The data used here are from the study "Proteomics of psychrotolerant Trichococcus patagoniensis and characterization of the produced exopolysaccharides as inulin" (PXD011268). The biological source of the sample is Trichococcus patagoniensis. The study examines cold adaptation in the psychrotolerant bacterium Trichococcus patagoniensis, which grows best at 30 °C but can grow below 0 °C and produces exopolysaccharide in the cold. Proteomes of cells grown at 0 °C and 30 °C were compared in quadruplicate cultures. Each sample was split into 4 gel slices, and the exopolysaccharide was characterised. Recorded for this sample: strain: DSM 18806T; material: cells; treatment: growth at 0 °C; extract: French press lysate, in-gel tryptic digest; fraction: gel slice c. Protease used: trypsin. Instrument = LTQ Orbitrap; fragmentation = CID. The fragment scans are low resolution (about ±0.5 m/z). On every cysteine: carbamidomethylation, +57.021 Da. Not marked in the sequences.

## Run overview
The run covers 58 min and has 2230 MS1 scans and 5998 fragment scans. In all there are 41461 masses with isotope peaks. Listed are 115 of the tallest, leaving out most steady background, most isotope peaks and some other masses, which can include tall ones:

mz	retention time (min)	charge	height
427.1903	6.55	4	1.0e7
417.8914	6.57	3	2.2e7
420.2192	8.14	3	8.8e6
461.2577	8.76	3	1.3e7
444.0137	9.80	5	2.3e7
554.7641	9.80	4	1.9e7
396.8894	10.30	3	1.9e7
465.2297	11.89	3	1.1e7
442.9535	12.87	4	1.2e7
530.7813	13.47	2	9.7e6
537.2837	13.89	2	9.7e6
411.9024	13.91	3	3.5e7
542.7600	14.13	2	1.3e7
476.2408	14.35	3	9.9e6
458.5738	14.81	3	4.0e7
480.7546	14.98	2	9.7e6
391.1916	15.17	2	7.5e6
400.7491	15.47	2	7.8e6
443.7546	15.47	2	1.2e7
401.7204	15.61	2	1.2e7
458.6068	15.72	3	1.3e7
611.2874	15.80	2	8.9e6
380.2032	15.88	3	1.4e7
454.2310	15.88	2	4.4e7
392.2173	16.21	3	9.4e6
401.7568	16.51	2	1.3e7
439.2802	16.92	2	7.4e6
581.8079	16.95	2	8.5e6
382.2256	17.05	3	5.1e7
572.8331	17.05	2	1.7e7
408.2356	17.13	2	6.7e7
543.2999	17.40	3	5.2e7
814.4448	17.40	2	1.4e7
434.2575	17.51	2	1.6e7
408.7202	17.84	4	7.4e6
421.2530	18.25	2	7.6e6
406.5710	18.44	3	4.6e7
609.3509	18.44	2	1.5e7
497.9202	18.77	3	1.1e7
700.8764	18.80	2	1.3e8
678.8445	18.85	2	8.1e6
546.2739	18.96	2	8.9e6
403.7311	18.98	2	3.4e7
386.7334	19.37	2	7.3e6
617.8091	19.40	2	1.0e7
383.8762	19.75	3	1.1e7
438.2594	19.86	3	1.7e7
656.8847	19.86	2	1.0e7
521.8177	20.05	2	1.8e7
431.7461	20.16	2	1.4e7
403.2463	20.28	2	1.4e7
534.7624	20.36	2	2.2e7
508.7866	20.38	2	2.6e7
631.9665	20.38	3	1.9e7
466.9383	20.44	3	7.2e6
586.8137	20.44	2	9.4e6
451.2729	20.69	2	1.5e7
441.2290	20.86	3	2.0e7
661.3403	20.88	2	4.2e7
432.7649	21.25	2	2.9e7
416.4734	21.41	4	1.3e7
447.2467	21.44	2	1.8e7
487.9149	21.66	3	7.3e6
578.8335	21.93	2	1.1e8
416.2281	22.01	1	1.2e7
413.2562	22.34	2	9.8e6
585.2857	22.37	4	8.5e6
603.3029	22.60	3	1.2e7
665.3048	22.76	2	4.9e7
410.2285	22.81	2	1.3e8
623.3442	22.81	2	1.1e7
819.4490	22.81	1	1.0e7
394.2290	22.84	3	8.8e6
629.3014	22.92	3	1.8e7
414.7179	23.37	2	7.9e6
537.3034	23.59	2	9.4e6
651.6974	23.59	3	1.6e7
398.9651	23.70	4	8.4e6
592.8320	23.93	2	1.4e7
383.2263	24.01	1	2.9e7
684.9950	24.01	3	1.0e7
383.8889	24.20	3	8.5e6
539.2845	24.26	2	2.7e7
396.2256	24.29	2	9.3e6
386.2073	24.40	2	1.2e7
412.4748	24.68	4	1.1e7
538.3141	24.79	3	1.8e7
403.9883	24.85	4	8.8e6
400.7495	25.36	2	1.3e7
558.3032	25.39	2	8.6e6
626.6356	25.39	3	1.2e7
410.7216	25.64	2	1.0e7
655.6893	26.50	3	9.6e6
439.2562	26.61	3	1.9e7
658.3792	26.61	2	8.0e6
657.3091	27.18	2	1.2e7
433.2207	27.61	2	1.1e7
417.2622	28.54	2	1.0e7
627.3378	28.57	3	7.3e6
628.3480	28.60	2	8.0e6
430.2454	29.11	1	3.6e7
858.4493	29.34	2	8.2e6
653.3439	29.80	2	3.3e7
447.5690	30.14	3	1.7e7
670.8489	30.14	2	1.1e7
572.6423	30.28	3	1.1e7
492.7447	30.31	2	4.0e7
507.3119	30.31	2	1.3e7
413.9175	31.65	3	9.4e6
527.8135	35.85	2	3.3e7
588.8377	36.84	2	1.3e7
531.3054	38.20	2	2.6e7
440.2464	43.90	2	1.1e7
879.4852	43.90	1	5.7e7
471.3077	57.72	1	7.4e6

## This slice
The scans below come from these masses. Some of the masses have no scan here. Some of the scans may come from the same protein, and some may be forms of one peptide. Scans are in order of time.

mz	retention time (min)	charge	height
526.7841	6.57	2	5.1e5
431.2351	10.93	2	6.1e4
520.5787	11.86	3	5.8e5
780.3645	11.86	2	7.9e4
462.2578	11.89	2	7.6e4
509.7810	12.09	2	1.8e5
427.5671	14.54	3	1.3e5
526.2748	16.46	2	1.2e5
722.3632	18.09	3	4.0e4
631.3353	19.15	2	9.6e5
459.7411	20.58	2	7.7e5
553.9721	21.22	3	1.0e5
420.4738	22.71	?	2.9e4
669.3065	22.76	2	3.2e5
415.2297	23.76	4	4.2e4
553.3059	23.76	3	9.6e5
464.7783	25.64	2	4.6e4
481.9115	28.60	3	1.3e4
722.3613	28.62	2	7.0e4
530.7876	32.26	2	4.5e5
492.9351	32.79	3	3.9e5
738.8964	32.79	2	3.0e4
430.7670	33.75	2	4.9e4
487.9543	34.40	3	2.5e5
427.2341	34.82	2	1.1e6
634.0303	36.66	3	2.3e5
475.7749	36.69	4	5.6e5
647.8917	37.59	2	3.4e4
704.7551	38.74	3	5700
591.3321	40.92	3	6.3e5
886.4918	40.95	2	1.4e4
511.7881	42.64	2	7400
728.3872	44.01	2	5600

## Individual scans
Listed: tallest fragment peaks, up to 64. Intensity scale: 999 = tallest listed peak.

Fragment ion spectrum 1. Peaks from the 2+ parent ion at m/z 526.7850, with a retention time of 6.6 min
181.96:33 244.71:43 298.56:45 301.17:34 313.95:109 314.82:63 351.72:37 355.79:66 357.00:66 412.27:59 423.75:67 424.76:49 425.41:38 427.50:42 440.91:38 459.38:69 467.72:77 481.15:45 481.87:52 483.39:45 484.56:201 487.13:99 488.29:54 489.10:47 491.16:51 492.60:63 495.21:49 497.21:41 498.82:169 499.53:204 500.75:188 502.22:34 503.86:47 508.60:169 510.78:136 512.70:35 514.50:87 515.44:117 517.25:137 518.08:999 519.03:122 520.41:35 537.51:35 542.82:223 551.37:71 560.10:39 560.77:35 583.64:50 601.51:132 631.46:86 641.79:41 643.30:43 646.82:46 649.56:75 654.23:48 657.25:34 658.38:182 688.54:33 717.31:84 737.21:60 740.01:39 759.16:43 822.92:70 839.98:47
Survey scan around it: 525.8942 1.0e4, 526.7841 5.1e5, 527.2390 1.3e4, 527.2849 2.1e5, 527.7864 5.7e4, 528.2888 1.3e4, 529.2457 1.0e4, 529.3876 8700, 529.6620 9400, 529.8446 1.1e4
Ranked matches: no peptide assigned

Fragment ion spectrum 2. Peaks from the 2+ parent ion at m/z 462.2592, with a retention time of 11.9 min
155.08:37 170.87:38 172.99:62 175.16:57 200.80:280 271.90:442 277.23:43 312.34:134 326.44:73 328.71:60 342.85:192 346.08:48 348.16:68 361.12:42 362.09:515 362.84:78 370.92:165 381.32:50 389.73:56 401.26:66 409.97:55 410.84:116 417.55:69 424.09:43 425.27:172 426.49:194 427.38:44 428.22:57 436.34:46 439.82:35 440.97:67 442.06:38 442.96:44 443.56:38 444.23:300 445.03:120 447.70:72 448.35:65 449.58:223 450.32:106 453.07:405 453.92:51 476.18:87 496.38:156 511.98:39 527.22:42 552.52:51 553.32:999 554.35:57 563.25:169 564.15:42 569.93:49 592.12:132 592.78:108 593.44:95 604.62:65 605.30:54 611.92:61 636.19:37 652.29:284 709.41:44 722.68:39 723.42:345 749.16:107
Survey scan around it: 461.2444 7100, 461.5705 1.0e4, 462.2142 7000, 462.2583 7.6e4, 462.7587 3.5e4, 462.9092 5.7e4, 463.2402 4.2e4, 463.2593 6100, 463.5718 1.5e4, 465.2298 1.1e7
Ranked matches:
  AEAVGALHR: almost certain, 99%
Assigned peaks:
- 553.32: y5
- 362.09: y7(2+)
- 271.90: b3
- 453.07: precursor-H2O(2+)
- 723.42: y7
- 652.29: y6
- 200.80: b2
- 425.27: y3
- 370.92: b4
- 496.38: y4
- 312.34: y2
- 749.16: b8
- 172.99: a2
- 175.16: y1
- 428.22: b5
- 554.35: y5 13C

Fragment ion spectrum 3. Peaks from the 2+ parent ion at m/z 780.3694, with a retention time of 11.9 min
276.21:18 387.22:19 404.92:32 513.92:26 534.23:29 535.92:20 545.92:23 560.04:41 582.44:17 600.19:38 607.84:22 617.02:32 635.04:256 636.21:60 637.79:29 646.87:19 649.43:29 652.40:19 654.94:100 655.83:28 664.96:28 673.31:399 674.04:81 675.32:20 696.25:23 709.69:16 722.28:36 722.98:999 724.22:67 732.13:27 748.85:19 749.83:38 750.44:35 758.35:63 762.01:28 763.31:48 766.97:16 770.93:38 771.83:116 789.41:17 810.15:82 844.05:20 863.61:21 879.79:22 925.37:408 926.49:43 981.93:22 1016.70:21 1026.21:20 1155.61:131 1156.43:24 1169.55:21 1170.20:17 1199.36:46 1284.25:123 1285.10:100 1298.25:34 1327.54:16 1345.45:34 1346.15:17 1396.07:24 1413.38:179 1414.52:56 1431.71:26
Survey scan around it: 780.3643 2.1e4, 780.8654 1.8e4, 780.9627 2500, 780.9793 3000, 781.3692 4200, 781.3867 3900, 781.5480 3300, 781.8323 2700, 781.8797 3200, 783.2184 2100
Ranked matches:
  DVPERVNDTEEEK: almost certain, 99%
Assigned peaks:
- 722.98: y12(2+)
- 925.37: b8
- 673.31: y11(2+)
- 635.04: y5
- 1413.38: b12
- 1284.25: b11
- 1285.10: b11 13C
- 810.15: b7
- 636.21: y5 13C
- 1414.52: b12 13C
- 926.49: b8 13C
- 560.04: y9(2+)
- 1345.45: y11
- 404.92: y3
- 617.02: y5-H2O
- 534.23: y4
- 732.13: y6-H2O
- 696.25: b6
- 1026.21: b9

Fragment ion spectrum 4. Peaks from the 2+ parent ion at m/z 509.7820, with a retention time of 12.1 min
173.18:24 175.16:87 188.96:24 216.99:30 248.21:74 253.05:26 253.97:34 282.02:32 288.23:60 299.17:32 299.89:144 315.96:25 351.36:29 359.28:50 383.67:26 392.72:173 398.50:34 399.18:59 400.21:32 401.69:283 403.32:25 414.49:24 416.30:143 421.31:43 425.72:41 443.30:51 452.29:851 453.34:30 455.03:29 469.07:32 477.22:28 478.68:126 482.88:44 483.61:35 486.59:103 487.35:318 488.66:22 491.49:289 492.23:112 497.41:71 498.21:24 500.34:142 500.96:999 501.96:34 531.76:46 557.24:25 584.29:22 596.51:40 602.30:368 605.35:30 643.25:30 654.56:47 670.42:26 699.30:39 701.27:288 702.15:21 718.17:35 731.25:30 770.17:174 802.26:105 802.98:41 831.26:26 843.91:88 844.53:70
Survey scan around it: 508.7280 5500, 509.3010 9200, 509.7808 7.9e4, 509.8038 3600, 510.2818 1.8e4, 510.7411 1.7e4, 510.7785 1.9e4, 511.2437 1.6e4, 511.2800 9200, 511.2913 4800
Ranked matches:
  DTTVDKAIR: almost certain, 99%
Assigned peaks:
- 500.96: precursor-H2O(2+)
- 452.29: y8(2+)
- 602.30: y5
- 487.35: y4
- 401.69: y7(2+)
- 392.72: y7-H2O(2+)
- 175.16: y1
- 844.53: b8
- 288.23: y2
- 399.18: b4-H2O
- 359.28: y3
- 643.25: b6-NH3
- 584.29: y5-H2O

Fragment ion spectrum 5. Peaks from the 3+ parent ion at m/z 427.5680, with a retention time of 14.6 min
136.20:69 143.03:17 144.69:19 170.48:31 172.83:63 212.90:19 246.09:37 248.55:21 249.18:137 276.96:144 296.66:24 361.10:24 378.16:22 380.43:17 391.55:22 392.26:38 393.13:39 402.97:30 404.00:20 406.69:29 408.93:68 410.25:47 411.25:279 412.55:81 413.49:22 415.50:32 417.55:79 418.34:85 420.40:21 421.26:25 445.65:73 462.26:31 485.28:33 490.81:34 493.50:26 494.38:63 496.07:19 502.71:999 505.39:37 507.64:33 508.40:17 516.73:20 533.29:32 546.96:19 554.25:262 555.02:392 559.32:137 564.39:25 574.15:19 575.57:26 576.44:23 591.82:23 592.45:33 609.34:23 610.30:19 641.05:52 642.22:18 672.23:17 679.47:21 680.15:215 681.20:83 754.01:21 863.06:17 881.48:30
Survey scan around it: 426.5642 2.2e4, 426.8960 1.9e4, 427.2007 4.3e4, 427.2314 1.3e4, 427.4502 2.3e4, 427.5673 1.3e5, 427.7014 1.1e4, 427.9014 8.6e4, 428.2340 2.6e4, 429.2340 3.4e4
Ranked matches:
  YLNGGAISEKTK: almost certain, 99%
Assigned peaks:
- 502.71: y10(2+)
- 276.96: b2
- 249.18: a2
- 417.55: y8(2+)
- 592.45: y5

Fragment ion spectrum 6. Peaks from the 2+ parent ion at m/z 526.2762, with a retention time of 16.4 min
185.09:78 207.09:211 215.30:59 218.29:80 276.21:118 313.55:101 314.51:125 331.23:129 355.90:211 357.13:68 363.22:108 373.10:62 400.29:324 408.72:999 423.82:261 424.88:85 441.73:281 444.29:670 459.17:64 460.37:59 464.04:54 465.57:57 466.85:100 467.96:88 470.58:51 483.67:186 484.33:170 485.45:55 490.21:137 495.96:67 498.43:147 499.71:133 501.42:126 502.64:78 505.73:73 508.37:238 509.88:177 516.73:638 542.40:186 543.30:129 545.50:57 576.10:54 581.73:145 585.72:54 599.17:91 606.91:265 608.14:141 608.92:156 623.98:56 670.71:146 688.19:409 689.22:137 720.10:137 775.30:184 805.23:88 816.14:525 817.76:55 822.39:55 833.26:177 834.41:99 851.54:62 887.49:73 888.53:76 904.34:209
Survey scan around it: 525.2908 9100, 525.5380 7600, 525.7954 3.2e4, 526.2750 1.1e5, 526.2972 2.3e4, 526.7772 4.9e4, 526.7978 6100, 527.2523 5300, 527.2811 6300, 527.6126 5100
Ranked matches:
  YLNGGAISEK: highly likely, 90%
Assigned peaks:
- 775.30: y8
- 331.23: y7(2+)
- 276.21: y2
- 363.22: y3 or a3
- 887.49: b9-H2O
- 459.17: y4-NH3
- 373.10: b3-H2O
- 576.10: b6

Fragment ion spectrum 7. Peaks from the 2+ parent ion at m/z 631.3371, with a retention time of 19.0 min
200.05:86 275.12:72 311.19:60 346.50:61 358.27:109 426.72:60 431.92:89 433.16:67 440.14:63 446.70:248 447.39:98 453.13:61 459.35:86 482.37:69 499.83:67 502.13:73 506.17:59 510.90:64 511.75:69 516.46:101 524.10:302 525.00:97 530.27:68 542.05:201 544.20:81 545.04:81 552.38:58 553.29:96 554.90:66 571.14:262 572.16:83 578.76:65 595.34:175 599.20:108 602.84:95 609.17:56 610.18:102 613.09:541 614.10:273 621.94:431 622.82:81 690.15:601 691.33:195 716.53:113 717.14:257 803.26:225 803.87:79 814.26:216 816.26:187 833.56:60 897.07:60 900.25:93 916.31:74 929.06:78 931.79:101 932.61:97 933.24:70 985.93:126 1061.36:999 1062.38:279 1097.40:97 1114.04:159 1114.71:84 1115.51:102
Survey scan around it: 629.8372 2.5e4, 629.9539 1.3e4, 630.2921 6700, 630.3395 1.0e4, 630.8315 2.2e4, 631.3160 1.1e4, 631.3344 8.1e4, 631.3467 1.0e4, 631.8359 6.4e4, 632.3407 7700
Ranked matches:
  M[Oxidation]GQLVGNIASQK: highly likely, 90%
  AKEELGWTAQK via the M+1 peak: less likely, 5%
Another sequence also explains some of the peaks.
Assigned peaks for the leading candidate:
- 621.94: precursor-H2O(2+)
- 717.14: y7
- 816.26: y8
- 1115.51: b11
- 900.25: b9
- 1114.71: y11
- 545.04: b5
- 275.12: y2

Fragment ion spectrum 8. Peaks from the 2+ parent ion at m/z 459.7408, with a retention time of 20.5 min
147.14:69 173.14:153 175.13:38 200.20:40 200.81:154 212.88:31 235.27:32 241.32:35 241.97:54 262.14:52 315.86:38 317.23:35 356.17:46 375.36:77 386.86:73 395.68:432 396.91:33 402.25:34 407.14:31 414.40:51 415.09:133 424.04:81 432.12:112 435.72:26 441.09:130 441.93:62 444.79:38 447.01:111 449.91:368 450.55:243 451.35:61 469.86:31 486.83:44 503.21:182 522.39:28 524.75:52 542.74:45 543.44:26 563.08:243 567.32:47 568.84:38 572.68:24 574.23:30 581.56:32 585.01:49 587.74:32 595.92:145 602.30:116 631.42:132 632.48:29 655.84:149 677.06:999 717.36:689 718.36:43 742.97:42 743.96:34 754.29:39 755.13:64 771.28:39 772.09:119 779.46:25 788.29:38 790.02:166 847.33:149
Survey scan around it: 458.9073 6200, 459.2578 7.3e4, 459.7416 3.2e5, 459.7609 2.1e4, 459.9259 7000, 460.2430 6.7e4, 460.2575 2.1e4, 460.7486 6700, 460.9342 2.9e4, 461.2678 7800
Ranked matches:
  AGINMDAVK: almost certain, 99%
Assigned peaks:
- 677.06: y6
- 395.68: y7(2+)
- 563.08: y5
- 450.55: precursor-H2O(2+)
- 790.02: y7
- 847.33: y8
- 415.09: y4-NH3 or y8-H2O(2+)
- 772.09: b8
- 602.30: b6
- 432.12: y4
- 424.04: y8(2+)
- 147.14: y1
- 755.13: b8-NH3
- 241.97: b3
- 585.01: b6-NH3
- 356.17: b4
- 754.29: b8-H2O
- 317.23: y3

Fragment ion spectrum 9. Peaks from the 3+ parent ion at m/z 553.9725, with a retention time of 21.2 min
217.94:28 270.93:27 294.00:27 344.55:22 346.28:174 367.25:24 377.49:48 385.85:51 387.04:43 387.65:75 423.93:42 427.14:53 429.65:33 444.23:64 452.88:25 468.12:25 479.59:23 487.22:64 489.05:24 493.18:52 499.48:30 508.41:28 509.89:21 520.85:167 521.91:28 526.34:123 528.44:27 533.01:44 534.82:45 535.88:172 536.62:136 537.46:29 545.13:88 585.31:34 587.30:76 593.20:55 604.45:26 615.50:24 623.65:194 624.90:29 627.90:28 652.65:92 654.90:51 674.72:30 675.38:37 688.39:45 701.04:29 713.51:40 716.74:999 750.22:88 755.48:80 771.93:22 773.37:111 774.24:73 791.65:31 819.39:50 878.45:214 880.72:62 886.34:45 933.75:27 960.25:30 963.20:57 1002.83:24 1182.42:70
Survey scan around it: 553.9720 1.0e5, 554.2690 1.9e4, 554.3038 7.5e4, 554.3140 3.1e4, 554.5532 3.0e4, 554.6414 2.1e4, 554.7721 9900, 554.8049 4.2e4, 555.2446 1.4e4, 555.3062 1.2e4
Ranked matches:
  VKGEPM[Oxidation]DIVADTIKK: almost certain, 99%
Assigned peaks:
- 716.74: y13(2+)
- 623.65: y11(2+)
- 773.37: b7
- 755.48: b7-H2O
- 587.30: y5-NH3
- 886.34: b8
- 688.39: y12(2+)
- 675.38: y6
- 604.45: y5

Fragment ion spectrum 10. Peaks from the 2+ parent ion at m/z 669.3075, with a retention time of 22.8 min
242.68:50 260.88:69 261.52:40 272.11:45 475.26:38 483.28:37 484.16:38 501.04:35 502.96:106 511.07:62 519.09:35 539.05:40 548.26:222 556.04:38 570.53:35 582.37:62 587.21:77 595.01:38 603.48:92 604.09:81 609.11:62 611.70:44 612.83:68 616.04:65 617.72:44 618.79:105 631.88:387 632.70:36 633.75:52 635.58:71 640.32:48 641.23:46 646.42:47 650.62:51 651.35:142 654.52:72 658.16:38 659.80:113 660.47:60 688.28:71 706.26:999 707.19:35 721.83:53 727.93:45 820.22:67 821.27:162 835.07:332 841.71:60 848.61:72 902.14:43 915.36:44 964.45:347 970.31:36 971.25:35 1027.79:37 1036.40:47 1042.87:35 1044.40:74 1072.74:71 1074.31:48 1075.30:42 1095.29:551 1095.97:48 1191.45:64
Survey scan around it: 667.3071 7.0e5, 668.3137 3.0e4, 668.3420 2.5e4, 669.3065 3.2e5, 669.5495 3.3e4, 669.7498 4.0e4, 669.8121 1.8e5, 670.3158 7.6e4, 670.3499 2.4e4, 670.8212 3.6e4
Ranked matches:
  IEMEEPSNNFK: almost certain, 99%
Assigned peaks:
- 706.26: y6
- 1095.29: y9
- 631.88: b5
- 964.45: y8
- 835.07: y7
- 548.26: y9(2+)
- 659.80: precursor-H2O(2+)
- 502.96: b4
- 1044.40: b9
- 688.28: y6-H2O
- 1191.45: b10
- 609.11: y5
- 632.70: b5 13C
- 707.19: y6 13C

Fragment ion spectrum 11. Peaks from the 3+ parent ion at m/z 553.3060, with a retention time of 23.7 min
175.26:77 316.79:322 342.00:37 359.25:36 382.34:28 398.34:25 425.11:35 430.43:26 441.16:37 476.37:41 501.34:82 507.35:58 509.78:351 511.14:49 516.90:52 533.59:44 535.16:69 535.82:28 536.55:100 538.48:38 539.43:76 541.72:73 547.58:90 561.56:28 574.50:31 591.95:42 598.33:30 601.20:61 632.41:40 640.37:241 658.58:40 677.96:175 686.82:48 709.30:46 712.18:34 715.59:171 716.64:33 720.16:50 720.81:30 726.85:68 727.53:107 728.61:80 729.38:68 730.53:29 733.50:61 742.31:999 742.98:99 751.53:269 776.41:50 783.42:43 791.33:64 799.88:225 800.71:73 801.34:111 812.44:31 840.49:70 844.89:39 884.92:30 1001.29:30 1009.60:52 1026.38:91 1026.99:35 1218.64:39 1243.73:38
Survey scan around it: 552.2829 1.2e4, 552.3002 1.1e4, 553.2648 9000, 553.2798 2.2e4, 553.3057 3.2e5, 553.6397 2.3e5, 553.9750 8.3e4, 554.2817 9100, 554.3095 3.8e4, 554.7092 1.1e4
Ranked matches:
  RAAVLESIADRTAER: almost certain, 99%
Assigned peaks:
- 742.31: b14(2+)
- 509.78: y9(2+)
- 316.79: y5(2+)
- 751.53: y14(2+)
- 640.37: b6
- 677.96: b13(2+)
- 715.59: y13(2+)
- 801.34: y7-NH3
- 727.53: b7
- 1026.38: b10
- 547.58: precursor-H2O(3+)
- 175.26: y1
- 840.49: b8
- 591.95: b11(2+)
- 476.37: y4
- 632.41: y5
- 574.50: y10(2+)
- 398.34: b4

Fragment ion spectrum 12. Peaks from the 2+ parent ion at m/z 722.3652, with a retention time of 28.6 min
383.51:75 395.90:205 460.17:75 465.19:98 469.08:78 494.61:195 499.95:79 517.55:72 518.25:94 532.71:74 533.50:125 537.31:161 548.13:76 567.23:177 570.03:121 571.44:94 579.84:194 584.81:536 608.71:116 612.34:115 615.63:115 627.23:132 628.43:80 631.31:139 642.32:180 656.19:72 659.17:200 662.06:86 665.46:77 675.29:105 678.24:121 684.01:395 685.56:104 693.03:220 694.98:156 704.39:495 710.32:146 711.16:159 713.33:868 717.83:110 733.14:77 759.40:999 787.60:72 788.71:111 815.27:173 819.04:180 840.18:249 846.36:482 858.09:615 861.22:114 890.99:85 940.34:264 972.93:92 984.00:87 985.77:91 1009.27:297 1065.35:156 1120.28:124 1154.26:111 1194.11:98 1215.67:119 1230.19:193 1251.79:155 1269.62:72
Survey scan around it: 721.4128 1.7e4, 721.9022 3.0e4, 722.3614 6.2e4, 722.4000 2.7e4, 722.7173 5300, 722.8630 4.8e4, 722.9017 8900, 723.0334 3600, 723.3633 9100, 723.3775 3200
Ranked matches:
  LGTYYLESGVGER: almost certain, 99%
Assigned peaks:
- 713.33: precursor-H2O(2+)
- 846.36: y8
- 1009.27: y9
- 840.18: b7
- 711.16: b6
- 1065.35: b10-H2O
- 570.03: a5
- 499.95: y5-NH3
- 733.14: y7
- 460.17: y4
- 1269.62: b12

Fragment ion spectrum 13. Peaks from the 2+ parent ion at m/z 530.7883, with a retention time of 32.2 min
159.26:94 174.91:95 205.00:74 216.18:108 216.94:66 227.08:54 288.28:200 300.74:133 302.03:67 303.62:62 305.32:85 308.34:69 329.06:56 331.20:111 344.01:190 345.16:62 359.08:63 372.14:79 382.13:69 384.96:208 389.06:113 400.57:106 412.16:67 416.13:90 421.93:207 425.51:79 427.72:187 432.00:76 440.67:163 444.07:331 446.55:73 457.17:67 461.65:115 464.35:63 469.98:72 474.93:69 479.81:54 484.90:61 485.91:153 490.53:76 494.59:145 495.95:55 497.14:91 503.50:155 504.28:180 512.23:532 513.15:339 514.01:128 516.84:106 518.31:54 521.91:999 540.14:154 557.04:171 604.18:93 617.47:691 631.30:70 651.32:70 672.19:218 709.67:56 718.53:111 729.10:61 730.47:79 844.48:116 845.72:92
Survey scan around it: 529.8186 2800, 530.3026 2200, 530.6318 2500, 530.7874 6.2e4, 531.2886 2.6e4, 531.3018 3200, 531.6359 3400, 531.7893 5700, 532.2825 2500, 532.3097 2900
Ranked matches:
  TDNILDTIR: almost certain, 99%
Assigned peaks:
- 521.91: precursor-H2O(2+)
- 617.47: y5
- 444.07: b4
- 672.19: b6
- 288.28: y2
- 504.28: y4
- 844.48: y7
- 389.06: y3
- 331.20: b3
- 174.91: y1
- 372.14: y3-NH3
- 730.47: y6

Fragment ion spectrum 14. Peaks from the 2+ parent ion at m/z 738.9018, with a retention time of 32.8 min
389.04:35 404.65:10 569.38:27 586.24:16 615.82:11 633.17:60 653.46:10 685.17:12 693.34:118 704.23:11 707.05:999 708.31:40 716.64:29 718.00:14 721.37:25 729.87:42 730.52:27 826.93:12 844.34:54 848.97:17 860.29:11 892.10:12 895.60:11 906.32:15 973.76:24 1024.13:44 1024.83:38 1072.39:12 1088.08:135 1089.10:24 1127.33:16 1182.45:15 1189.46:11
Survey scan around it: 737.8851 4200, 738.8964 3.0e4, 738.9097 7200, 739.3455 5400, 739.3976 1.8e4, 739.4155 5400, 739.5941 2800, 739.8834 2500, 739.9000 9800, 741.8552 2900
Ranked matches:
  M[Oxidation]LRTDNILDTIR: almost certain, 99%
Assigned peaks:
- 1088.08: b9
- 633.17: b5
- 844.34: y7
- 729.87: precursor-H2O(2+)
- 1089.10: b9 13C

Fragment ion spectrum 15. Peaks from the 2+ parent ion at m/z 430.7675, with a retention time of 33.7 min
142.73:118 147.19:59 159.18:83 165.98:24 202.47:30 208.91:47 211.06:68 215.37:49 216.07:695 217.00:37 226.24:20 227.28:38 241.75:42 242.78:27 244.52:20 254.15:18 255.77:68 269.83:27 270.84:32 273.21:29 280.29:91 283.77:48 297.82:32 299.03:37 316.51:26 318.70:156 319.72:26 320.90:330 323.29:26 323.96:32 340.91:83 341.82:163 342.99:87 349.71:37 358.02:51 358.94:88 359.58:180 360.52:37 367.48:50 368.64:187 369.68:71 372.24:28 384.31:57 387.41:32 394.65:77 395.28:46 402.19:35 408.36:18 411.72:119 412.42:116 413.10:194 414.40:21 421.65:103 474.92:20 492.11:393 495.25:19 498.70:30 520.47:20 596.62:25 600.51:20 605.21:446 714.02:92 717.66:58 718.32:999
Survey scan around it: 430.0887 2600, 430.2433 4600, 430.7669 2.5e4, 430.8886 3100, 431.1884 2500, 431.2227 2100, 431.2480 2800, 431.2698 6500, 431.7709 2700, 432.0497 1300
Ranked matches:
  AALLPFTK: highly likely, 95%
Assigned peaks:
- 718.32: y6
- 605.21: y5
- 492.11: y4
- 359.58: y6(2+)
- 142.73: b2
- 421.65: precursor-H2O(2+)
- 714.02: b7

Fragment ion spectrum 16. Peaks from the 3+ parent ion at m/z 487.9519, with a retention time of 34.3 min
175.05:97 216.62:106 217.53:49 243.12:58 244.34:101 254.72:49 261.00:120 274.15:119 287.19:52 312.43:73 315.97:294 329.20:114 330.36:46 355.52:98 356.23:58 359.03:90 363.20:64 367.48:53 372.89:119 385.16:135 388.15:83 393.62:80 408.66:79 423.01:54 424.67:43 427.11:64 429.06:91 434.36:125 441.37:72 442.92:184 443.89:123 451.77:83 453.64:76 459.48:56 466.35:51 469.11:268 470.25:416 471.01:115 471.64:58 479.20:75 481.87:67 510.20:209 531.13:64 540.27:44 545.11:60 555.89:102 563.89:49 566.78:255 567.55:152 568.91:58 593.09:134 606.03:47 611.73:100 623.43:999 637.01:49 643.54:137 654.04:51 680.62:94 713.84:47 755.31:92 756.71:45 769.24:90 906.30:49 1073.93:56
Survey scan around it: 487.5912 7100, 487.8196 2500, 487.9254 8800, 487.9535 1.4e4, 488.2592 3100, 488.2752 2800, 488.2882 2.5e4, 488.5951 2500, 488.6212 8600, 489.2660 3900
Ranked matches:
  TDLLIHPIGLGANK: highly likely, 90%
Assigned peaks:
- 623.43: y12(2+)
- 566.78: y11(2+)
- 510.20: y10(2+)
- 442.92: b4
- 385.16: y8(2+)
- 261.00: y2
- 216.62: b2
- 555.89: b5
- 680.62: y13(2+)
- 769.24: y8
- 451.77: b8(2+)
- 453.64: y9(2+)
- 906.30: y9

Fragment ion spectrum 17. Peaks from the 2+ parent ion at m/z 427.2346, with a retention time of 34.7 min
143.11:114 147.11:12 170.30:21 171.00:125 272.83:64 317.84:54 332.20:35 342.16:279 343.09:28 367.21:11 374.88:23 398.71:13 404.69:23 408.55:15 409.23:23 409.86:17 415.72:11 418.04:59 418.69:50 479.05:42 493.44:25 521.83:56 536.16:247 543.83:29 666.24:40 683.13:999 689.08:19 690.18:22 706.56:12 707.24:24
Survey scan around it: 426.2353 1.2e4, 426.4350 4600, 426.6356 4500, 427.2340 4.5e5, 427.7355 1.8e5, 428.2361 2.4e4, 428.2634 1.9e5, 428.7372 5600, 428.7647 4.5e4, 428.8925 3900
Ranked matches:
  GIFGFGQK: almost certain, 99%
Assigned peaks:
- 683.13: y6
- 342.16: y6(2+)
- 536.16: y5
- 171.00: b2
- 143.11: a2
- 418.04: precursor-H2O(2+)
- 317.84: b3
- 479.05: y4
- 666.24: y6-NH3
- 332.20: y3
- 707.24: b7
- 374.88: b4
- 690.18: b7-NH3

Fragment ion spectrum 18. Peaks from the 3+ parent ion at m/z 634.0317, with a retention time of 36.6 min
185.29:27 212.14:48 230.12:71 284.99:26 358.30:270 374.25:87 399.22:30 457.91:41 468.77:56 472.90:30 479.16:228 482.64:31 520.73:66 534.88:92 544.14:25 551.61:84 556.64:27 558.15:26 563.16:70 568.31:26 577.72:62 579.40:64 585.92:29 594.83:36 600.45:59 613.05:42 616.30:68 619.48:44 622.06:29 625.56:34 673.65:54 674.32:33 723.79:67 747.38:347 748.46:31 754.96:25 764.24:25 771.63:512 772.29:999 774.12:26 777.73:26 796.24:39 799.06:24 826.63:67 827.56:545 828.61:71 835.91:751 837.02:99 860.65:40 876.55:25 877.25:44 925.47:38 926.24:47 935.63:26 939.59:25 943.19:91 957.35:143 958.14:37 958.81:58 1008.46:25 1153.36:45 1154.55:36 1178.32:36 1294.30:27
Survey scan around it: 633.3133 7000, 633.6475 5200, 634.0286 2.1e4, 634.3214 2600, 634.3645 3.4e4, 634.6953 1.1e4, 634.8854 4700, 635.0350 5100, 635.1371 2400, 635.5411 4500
Ranked matches:
  TKQPVFLEPLPAFERK: almost certain, 99%
Assigned peaks:
- 772.29: y13(2+)
- 835.91: y14(2+)
- 747.38: y6
- 358.30: b3
- 479.16: y8(2+)
- 957.35: y8
- 534.88: y9-H2O(2+)
- 374.25: y6(2+)
- 551.61: y14-H2O(3+)
- 230.12: b2
- 520.73: b9(2+)
- 579.40: y4
- 212.14: b2-H2O
- 860.65: y7
- 925.47: b8-H2O
- 748.46: y6 13C

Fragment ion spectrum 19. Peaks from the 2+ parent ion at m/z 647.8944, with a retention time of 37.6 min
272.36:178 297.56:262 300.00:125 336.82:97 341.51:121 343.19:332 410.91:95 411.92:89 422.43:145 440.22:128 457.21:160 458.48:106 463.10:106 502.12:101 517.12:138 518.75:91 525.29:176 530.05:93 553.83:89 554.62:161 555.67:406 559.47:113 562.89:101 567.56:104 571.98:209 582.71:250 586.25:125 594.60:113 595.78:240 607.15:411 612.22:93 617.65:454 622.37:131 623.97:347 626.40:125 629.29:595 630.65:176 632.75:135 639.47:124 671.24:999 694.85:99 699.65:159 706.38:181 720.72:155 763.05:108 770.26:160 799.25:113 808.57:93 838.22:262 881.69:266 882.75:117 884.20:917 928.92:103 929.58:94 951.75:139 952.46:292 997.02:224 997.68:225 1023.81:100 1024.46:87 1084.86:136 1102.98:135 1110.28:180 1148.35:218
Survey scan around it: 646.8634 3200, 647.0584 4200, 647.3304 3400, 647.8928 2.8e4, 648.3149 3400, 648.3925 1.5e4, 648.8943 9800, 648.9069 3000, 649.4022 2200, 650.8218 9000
Ranked matches:
  ALLLNVVDNPVK: almost certain, 99%
Assigned peaks:
- 671.24: y6
- 884.20: y8
- 607.15: b6-NH3
- 555.67: y10(2+)
- 623.97: b6
- 343.19: y3
- 952.46: b9
- 838.22: b8
- 1148.35: b11
- 571.98: y5
- 1110.28: y10
- 525.29: b5
- 770.26: y7
- 457.21: y4
- 410.91: b4
- 612.22: y11(2+)

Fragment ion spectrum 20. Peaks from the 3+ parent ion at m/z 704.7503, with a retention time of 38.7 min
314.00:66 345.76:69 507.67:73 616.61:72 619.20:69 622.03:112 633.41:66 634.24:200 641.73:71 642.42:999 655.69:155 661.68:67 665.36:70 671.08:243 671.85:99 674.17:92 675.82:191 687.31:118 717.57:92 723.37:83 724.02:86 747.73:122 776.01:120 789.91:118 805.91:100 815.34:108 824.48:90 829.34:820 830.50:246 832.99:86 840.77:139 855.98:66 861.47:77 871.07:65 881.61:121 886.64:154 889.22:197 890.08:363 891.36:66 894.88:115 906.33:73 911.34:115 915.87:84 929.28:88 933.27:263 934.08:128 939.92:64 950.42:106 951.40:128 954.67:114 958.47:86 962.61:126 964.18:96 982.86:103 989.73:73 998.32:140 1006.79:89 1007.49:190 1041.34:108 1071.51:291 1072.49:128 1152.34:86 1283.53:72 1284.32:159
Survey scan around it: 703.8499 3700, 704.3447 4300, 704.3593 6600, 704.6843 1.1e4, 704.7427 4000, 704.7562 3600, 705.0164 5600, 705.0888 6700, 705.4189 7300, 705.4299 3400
Ranked matches:
  VIKTKQPVFLEPLPAFER: highly likely, 90%
Assigned peaks:
- 642.42: b11(2+)
- 829.34: y7
- 1071.51: y9
- 830.50: y7 13C
- 1007.49: y17(2+)
- 886.64: y15(2+)
- 1072.49: y9 13C
- 747.73: b13(2+)
- 950.42: y16(2+)
- 958.47: y8
- 1283.53: b11
- 619.20: y5
- 633.41: b11-H2O(2+)

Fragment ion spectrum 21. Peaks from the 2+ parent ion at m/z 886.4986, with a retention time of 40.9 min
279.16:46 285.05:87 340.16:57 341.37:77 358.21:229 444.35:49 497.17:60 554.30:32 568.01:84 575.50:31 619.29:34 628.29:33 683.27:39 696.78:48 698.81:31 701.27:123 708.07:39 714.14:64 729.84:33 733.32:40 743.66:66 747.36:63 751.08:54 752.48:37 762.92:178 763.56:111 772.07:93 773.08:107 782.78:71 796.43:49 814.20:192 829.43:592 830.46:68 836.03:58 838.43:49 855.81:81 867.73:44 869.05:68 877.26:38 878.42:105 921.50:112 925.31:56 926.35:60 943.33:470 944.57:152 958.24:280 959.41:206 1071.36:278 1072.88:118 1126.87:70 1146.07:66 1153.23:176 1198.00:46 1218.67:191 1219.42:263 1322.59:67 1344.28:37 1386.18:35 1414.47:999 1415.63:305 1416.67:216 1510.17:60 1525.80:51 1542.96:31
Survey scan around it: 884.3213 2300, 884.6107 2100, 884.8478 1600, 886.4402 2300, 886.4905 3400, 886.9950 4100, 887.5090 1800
Relative to scan 18, the neutral mass is about 128.09 Da lighter. Shared peaks include that scan's b3. Moved by the same mass, divided by the ion's charge: scan 18's y6 to 619.29 (y5 here), y8 to 829.43 (y7 here), y14(2+) to 772.07 (y13(2+) here).
Ranked matches:
  TKQPVFLEPLPAFER: almost certain, 99%
Assigned peaks:
- 1414.47: y12
- 829.43: y7
- 943.33: b8
- 1415.63: y12 13C
- 958.24: y8
- 1071.36: y9
- 358.21: b3
- 959.41: y8 13C
- 814.20: b7
- 1218.67: y10
- 762.92: y13-H2O(2+)
- 1153.23: b10
- 701.27: b6
- 772.07: y13(2+)
- 830.46: y7 13C
- 714.14: y6-H2O
- 926.35: b8-NH3
- 836.03: y14(2+)
- 340.16: b3-H2O
- 925.31: b8-H2O
- 796.43: b7-H2O
- 683.27: b6-H2O
- 877.26: precursor-H2O(2+)
- 619.29: y5
- 554.30: b5

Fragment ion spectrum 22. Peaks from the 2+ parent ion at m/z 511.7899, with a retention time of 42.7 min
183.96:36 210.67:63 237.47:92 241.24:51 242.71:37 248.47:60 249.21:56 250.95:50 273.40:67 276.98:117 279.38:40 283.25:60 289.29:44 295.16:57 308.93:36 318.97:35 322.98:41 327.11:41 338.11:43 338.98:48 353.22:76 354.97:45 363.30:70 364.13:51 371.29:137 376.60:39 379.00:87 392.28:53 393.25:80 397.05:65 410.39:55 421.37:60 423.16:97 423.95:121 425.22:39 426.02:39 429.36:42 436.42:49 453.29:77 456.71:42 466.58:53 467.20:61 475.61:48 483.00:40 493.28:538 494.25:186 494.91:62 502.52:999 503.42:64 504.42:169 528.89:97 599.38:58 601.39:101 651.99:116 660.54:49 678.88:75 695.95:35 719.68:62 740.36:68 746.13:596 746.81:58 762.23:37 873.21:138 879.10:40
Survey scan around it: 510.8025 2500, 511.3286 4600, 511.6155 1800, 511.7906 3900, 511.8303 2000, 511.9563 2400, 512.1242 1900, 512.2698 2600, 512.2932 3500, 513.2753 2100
Ranked matches:
  YLFDLPVR: highly likely, 90%
Assigned peaks:
- 502.52: precursor-H2O(2+)
- 746.13: y6
- 371.29: y3
- 423.95: b3
- 276.98: b2
- 651.99: b5

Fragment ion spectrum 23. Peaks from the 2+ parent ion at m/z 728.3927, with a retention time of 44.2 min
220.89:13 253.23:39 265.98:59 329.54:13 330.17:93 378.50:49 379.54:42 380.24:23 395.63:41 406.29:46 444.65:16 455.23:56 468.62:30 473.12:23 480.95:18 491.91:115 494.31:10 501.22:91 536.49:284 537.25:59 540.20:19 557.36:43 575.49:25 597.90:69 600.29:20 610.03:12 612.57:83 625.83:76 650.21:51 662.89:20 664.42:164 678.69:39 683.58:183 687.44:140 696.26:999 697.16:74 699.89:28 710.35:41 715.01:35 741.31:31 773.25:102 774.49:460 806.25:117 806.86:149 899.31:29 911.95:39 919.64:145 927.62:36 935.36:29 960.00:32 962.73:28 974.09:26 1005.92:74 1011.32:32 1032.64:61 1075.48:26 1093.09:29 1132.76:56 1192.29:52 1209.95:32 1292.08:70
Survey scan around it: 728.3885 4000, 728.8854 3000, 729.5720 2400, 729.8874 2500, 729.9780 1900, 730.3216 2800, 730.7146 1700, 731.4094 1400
Ranked matches: unidentified

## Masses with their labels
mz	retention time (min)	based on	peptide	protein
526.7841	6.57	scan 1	unknown	-
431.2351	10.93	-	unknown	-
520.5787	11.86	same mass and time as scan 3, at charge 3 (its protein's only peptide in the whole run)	DVPERVNDTEEEK	Putative PurR-regulated permease PerM (A0A2T5IPM9) (rests on one peptide)
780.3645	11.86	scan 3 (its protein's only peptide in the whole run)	DVPERVNDTEEEK	Putative PurR-regulated permease PerM (A0A2T5IPM9) (rests on one peptide)
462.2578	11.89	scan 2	AEAVGALHR	Aryl-alcohol dehydrogenase-like predicted oxidoreductase (A0A2T5I8X1)
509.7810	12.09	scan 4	DTTVDKAIR	khpB
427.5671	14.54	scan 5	YLNGGAISEKTK	LacI family transcriptional regulator (A0A2T5IJX3)
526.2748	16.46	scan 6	YLNGGAISEK	LacI family transcriptional regulator (A0A2T5IJX3)
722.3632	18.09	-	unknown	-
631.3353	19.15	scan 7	M[Oxidation]GQLVGNIASQK	UPF0210 protein C8U37_111108 (A0A2T5IJL5)
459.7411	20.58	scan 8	AGINMDAVK	UPF0210 protein C8U37_111108 (A0A2T5IJL5)
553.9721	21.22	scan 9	VKGEPM[Oxidation]DIVADTIKK	UPF0210 protein C8U37_111108 (A0A2T5IJL5)
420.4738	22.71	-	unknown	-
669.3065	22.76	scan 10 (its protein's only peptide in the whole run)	IEMEEPSNNFK	UDP-galactopyranose mutase (A0A2T5IQ39) (rests on one peptide)
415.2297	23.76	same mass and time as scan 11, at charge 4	RAAVLESIADRTAER	khpB
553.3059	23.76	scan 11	RAAVLESIADRTAER	khpB
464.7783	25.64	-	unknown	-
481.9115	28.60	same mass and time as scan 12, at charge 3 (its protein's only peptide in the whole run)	LGTYYLESGVGER	2-dehydro-3-deoxygluconokinase (A0A2T5IN48) (rests on one peptide)
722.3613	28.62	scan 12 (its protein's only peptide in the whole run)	LGTYYLESGVGER	2-dehydro-3-deoxygluconokinase (A0A2T5IN48) (rests on one peptide)
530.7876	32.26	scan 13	TDNILDTIR	UPF0210 protein C8U37_111108 (A0A2T5IJL5)
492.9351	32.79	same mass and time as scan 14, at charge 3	M[Oxidation]LRTDNILDTIR	UPF0210 protein C8U37_111108 (A0A2T5IJL5)
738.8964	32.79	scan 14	M[Oxidation]LRTDNILDTIR	UPF0210 protein C8U37_111108 (A0A2T5IJL5)
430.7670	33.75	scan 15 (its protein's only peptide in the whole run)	AALLPFTK	recO (rests on one peptide)
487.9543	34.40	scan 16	TDLLIHPIGLGANK	Aryl-alcohol dehydrogenase-like predicted oxidoreductase (A0A2T5I8X1)
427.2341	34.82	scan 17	GIFGFGQK	khpB
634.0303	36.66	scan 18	TKQPVFLEPLPAFERK	khpB
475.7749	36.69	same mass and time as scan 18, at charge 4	TKQPVFLEPLPAFERK	khpB
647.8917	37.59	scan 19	ALLLNVVDNPVK	sstT
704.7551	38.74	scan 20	VIKTKQPVFLEPLPAFER	khpB
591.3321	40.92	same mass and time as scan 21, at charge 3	TKQPVFLEPLPAFER	khpB
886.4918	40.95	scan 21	TKQPVFLEPLPAFER	khpB
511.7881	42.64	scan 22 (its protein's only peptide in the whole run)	YLFDLPVR	H+/Cl-antiporter ClcA (A0A2T5IM41) (rests on one peptide)
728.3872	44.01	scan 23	unknown	-

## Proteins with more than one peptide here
- Scans 2 and 16: 2 peptides of Aryl-alcohol dehydrogenase-like predicted oxidoreductase (C8U37_1303, A0A2T5I8X1). These scans cover residues 10-23 and 134-142 of its 315 residues.
- Scans 4, 11, 17, 18, 20 and 21: 6 peptides of RNA-binding protein KhpB (khpB, A0A2T5IIM1). These scans cover residues 8-16, 40-47 and 207-240 of its 271 residues.
- Scans 5 and 6: 2 peptides of LacI family transcriptional regulator (C8U37_11047, A0A2T5IJX3). These scans cover residues 41-52 of its 346 residues.
- Scans 7, 8, 9, 13 and 14: 5 peptides of UPF0210 protein C8U37_111108 (C8U37_111108, A0A2T5IJL5). These scans cover residues 1-12, 155-163, 231-245 and 253-264 of its 452 residues.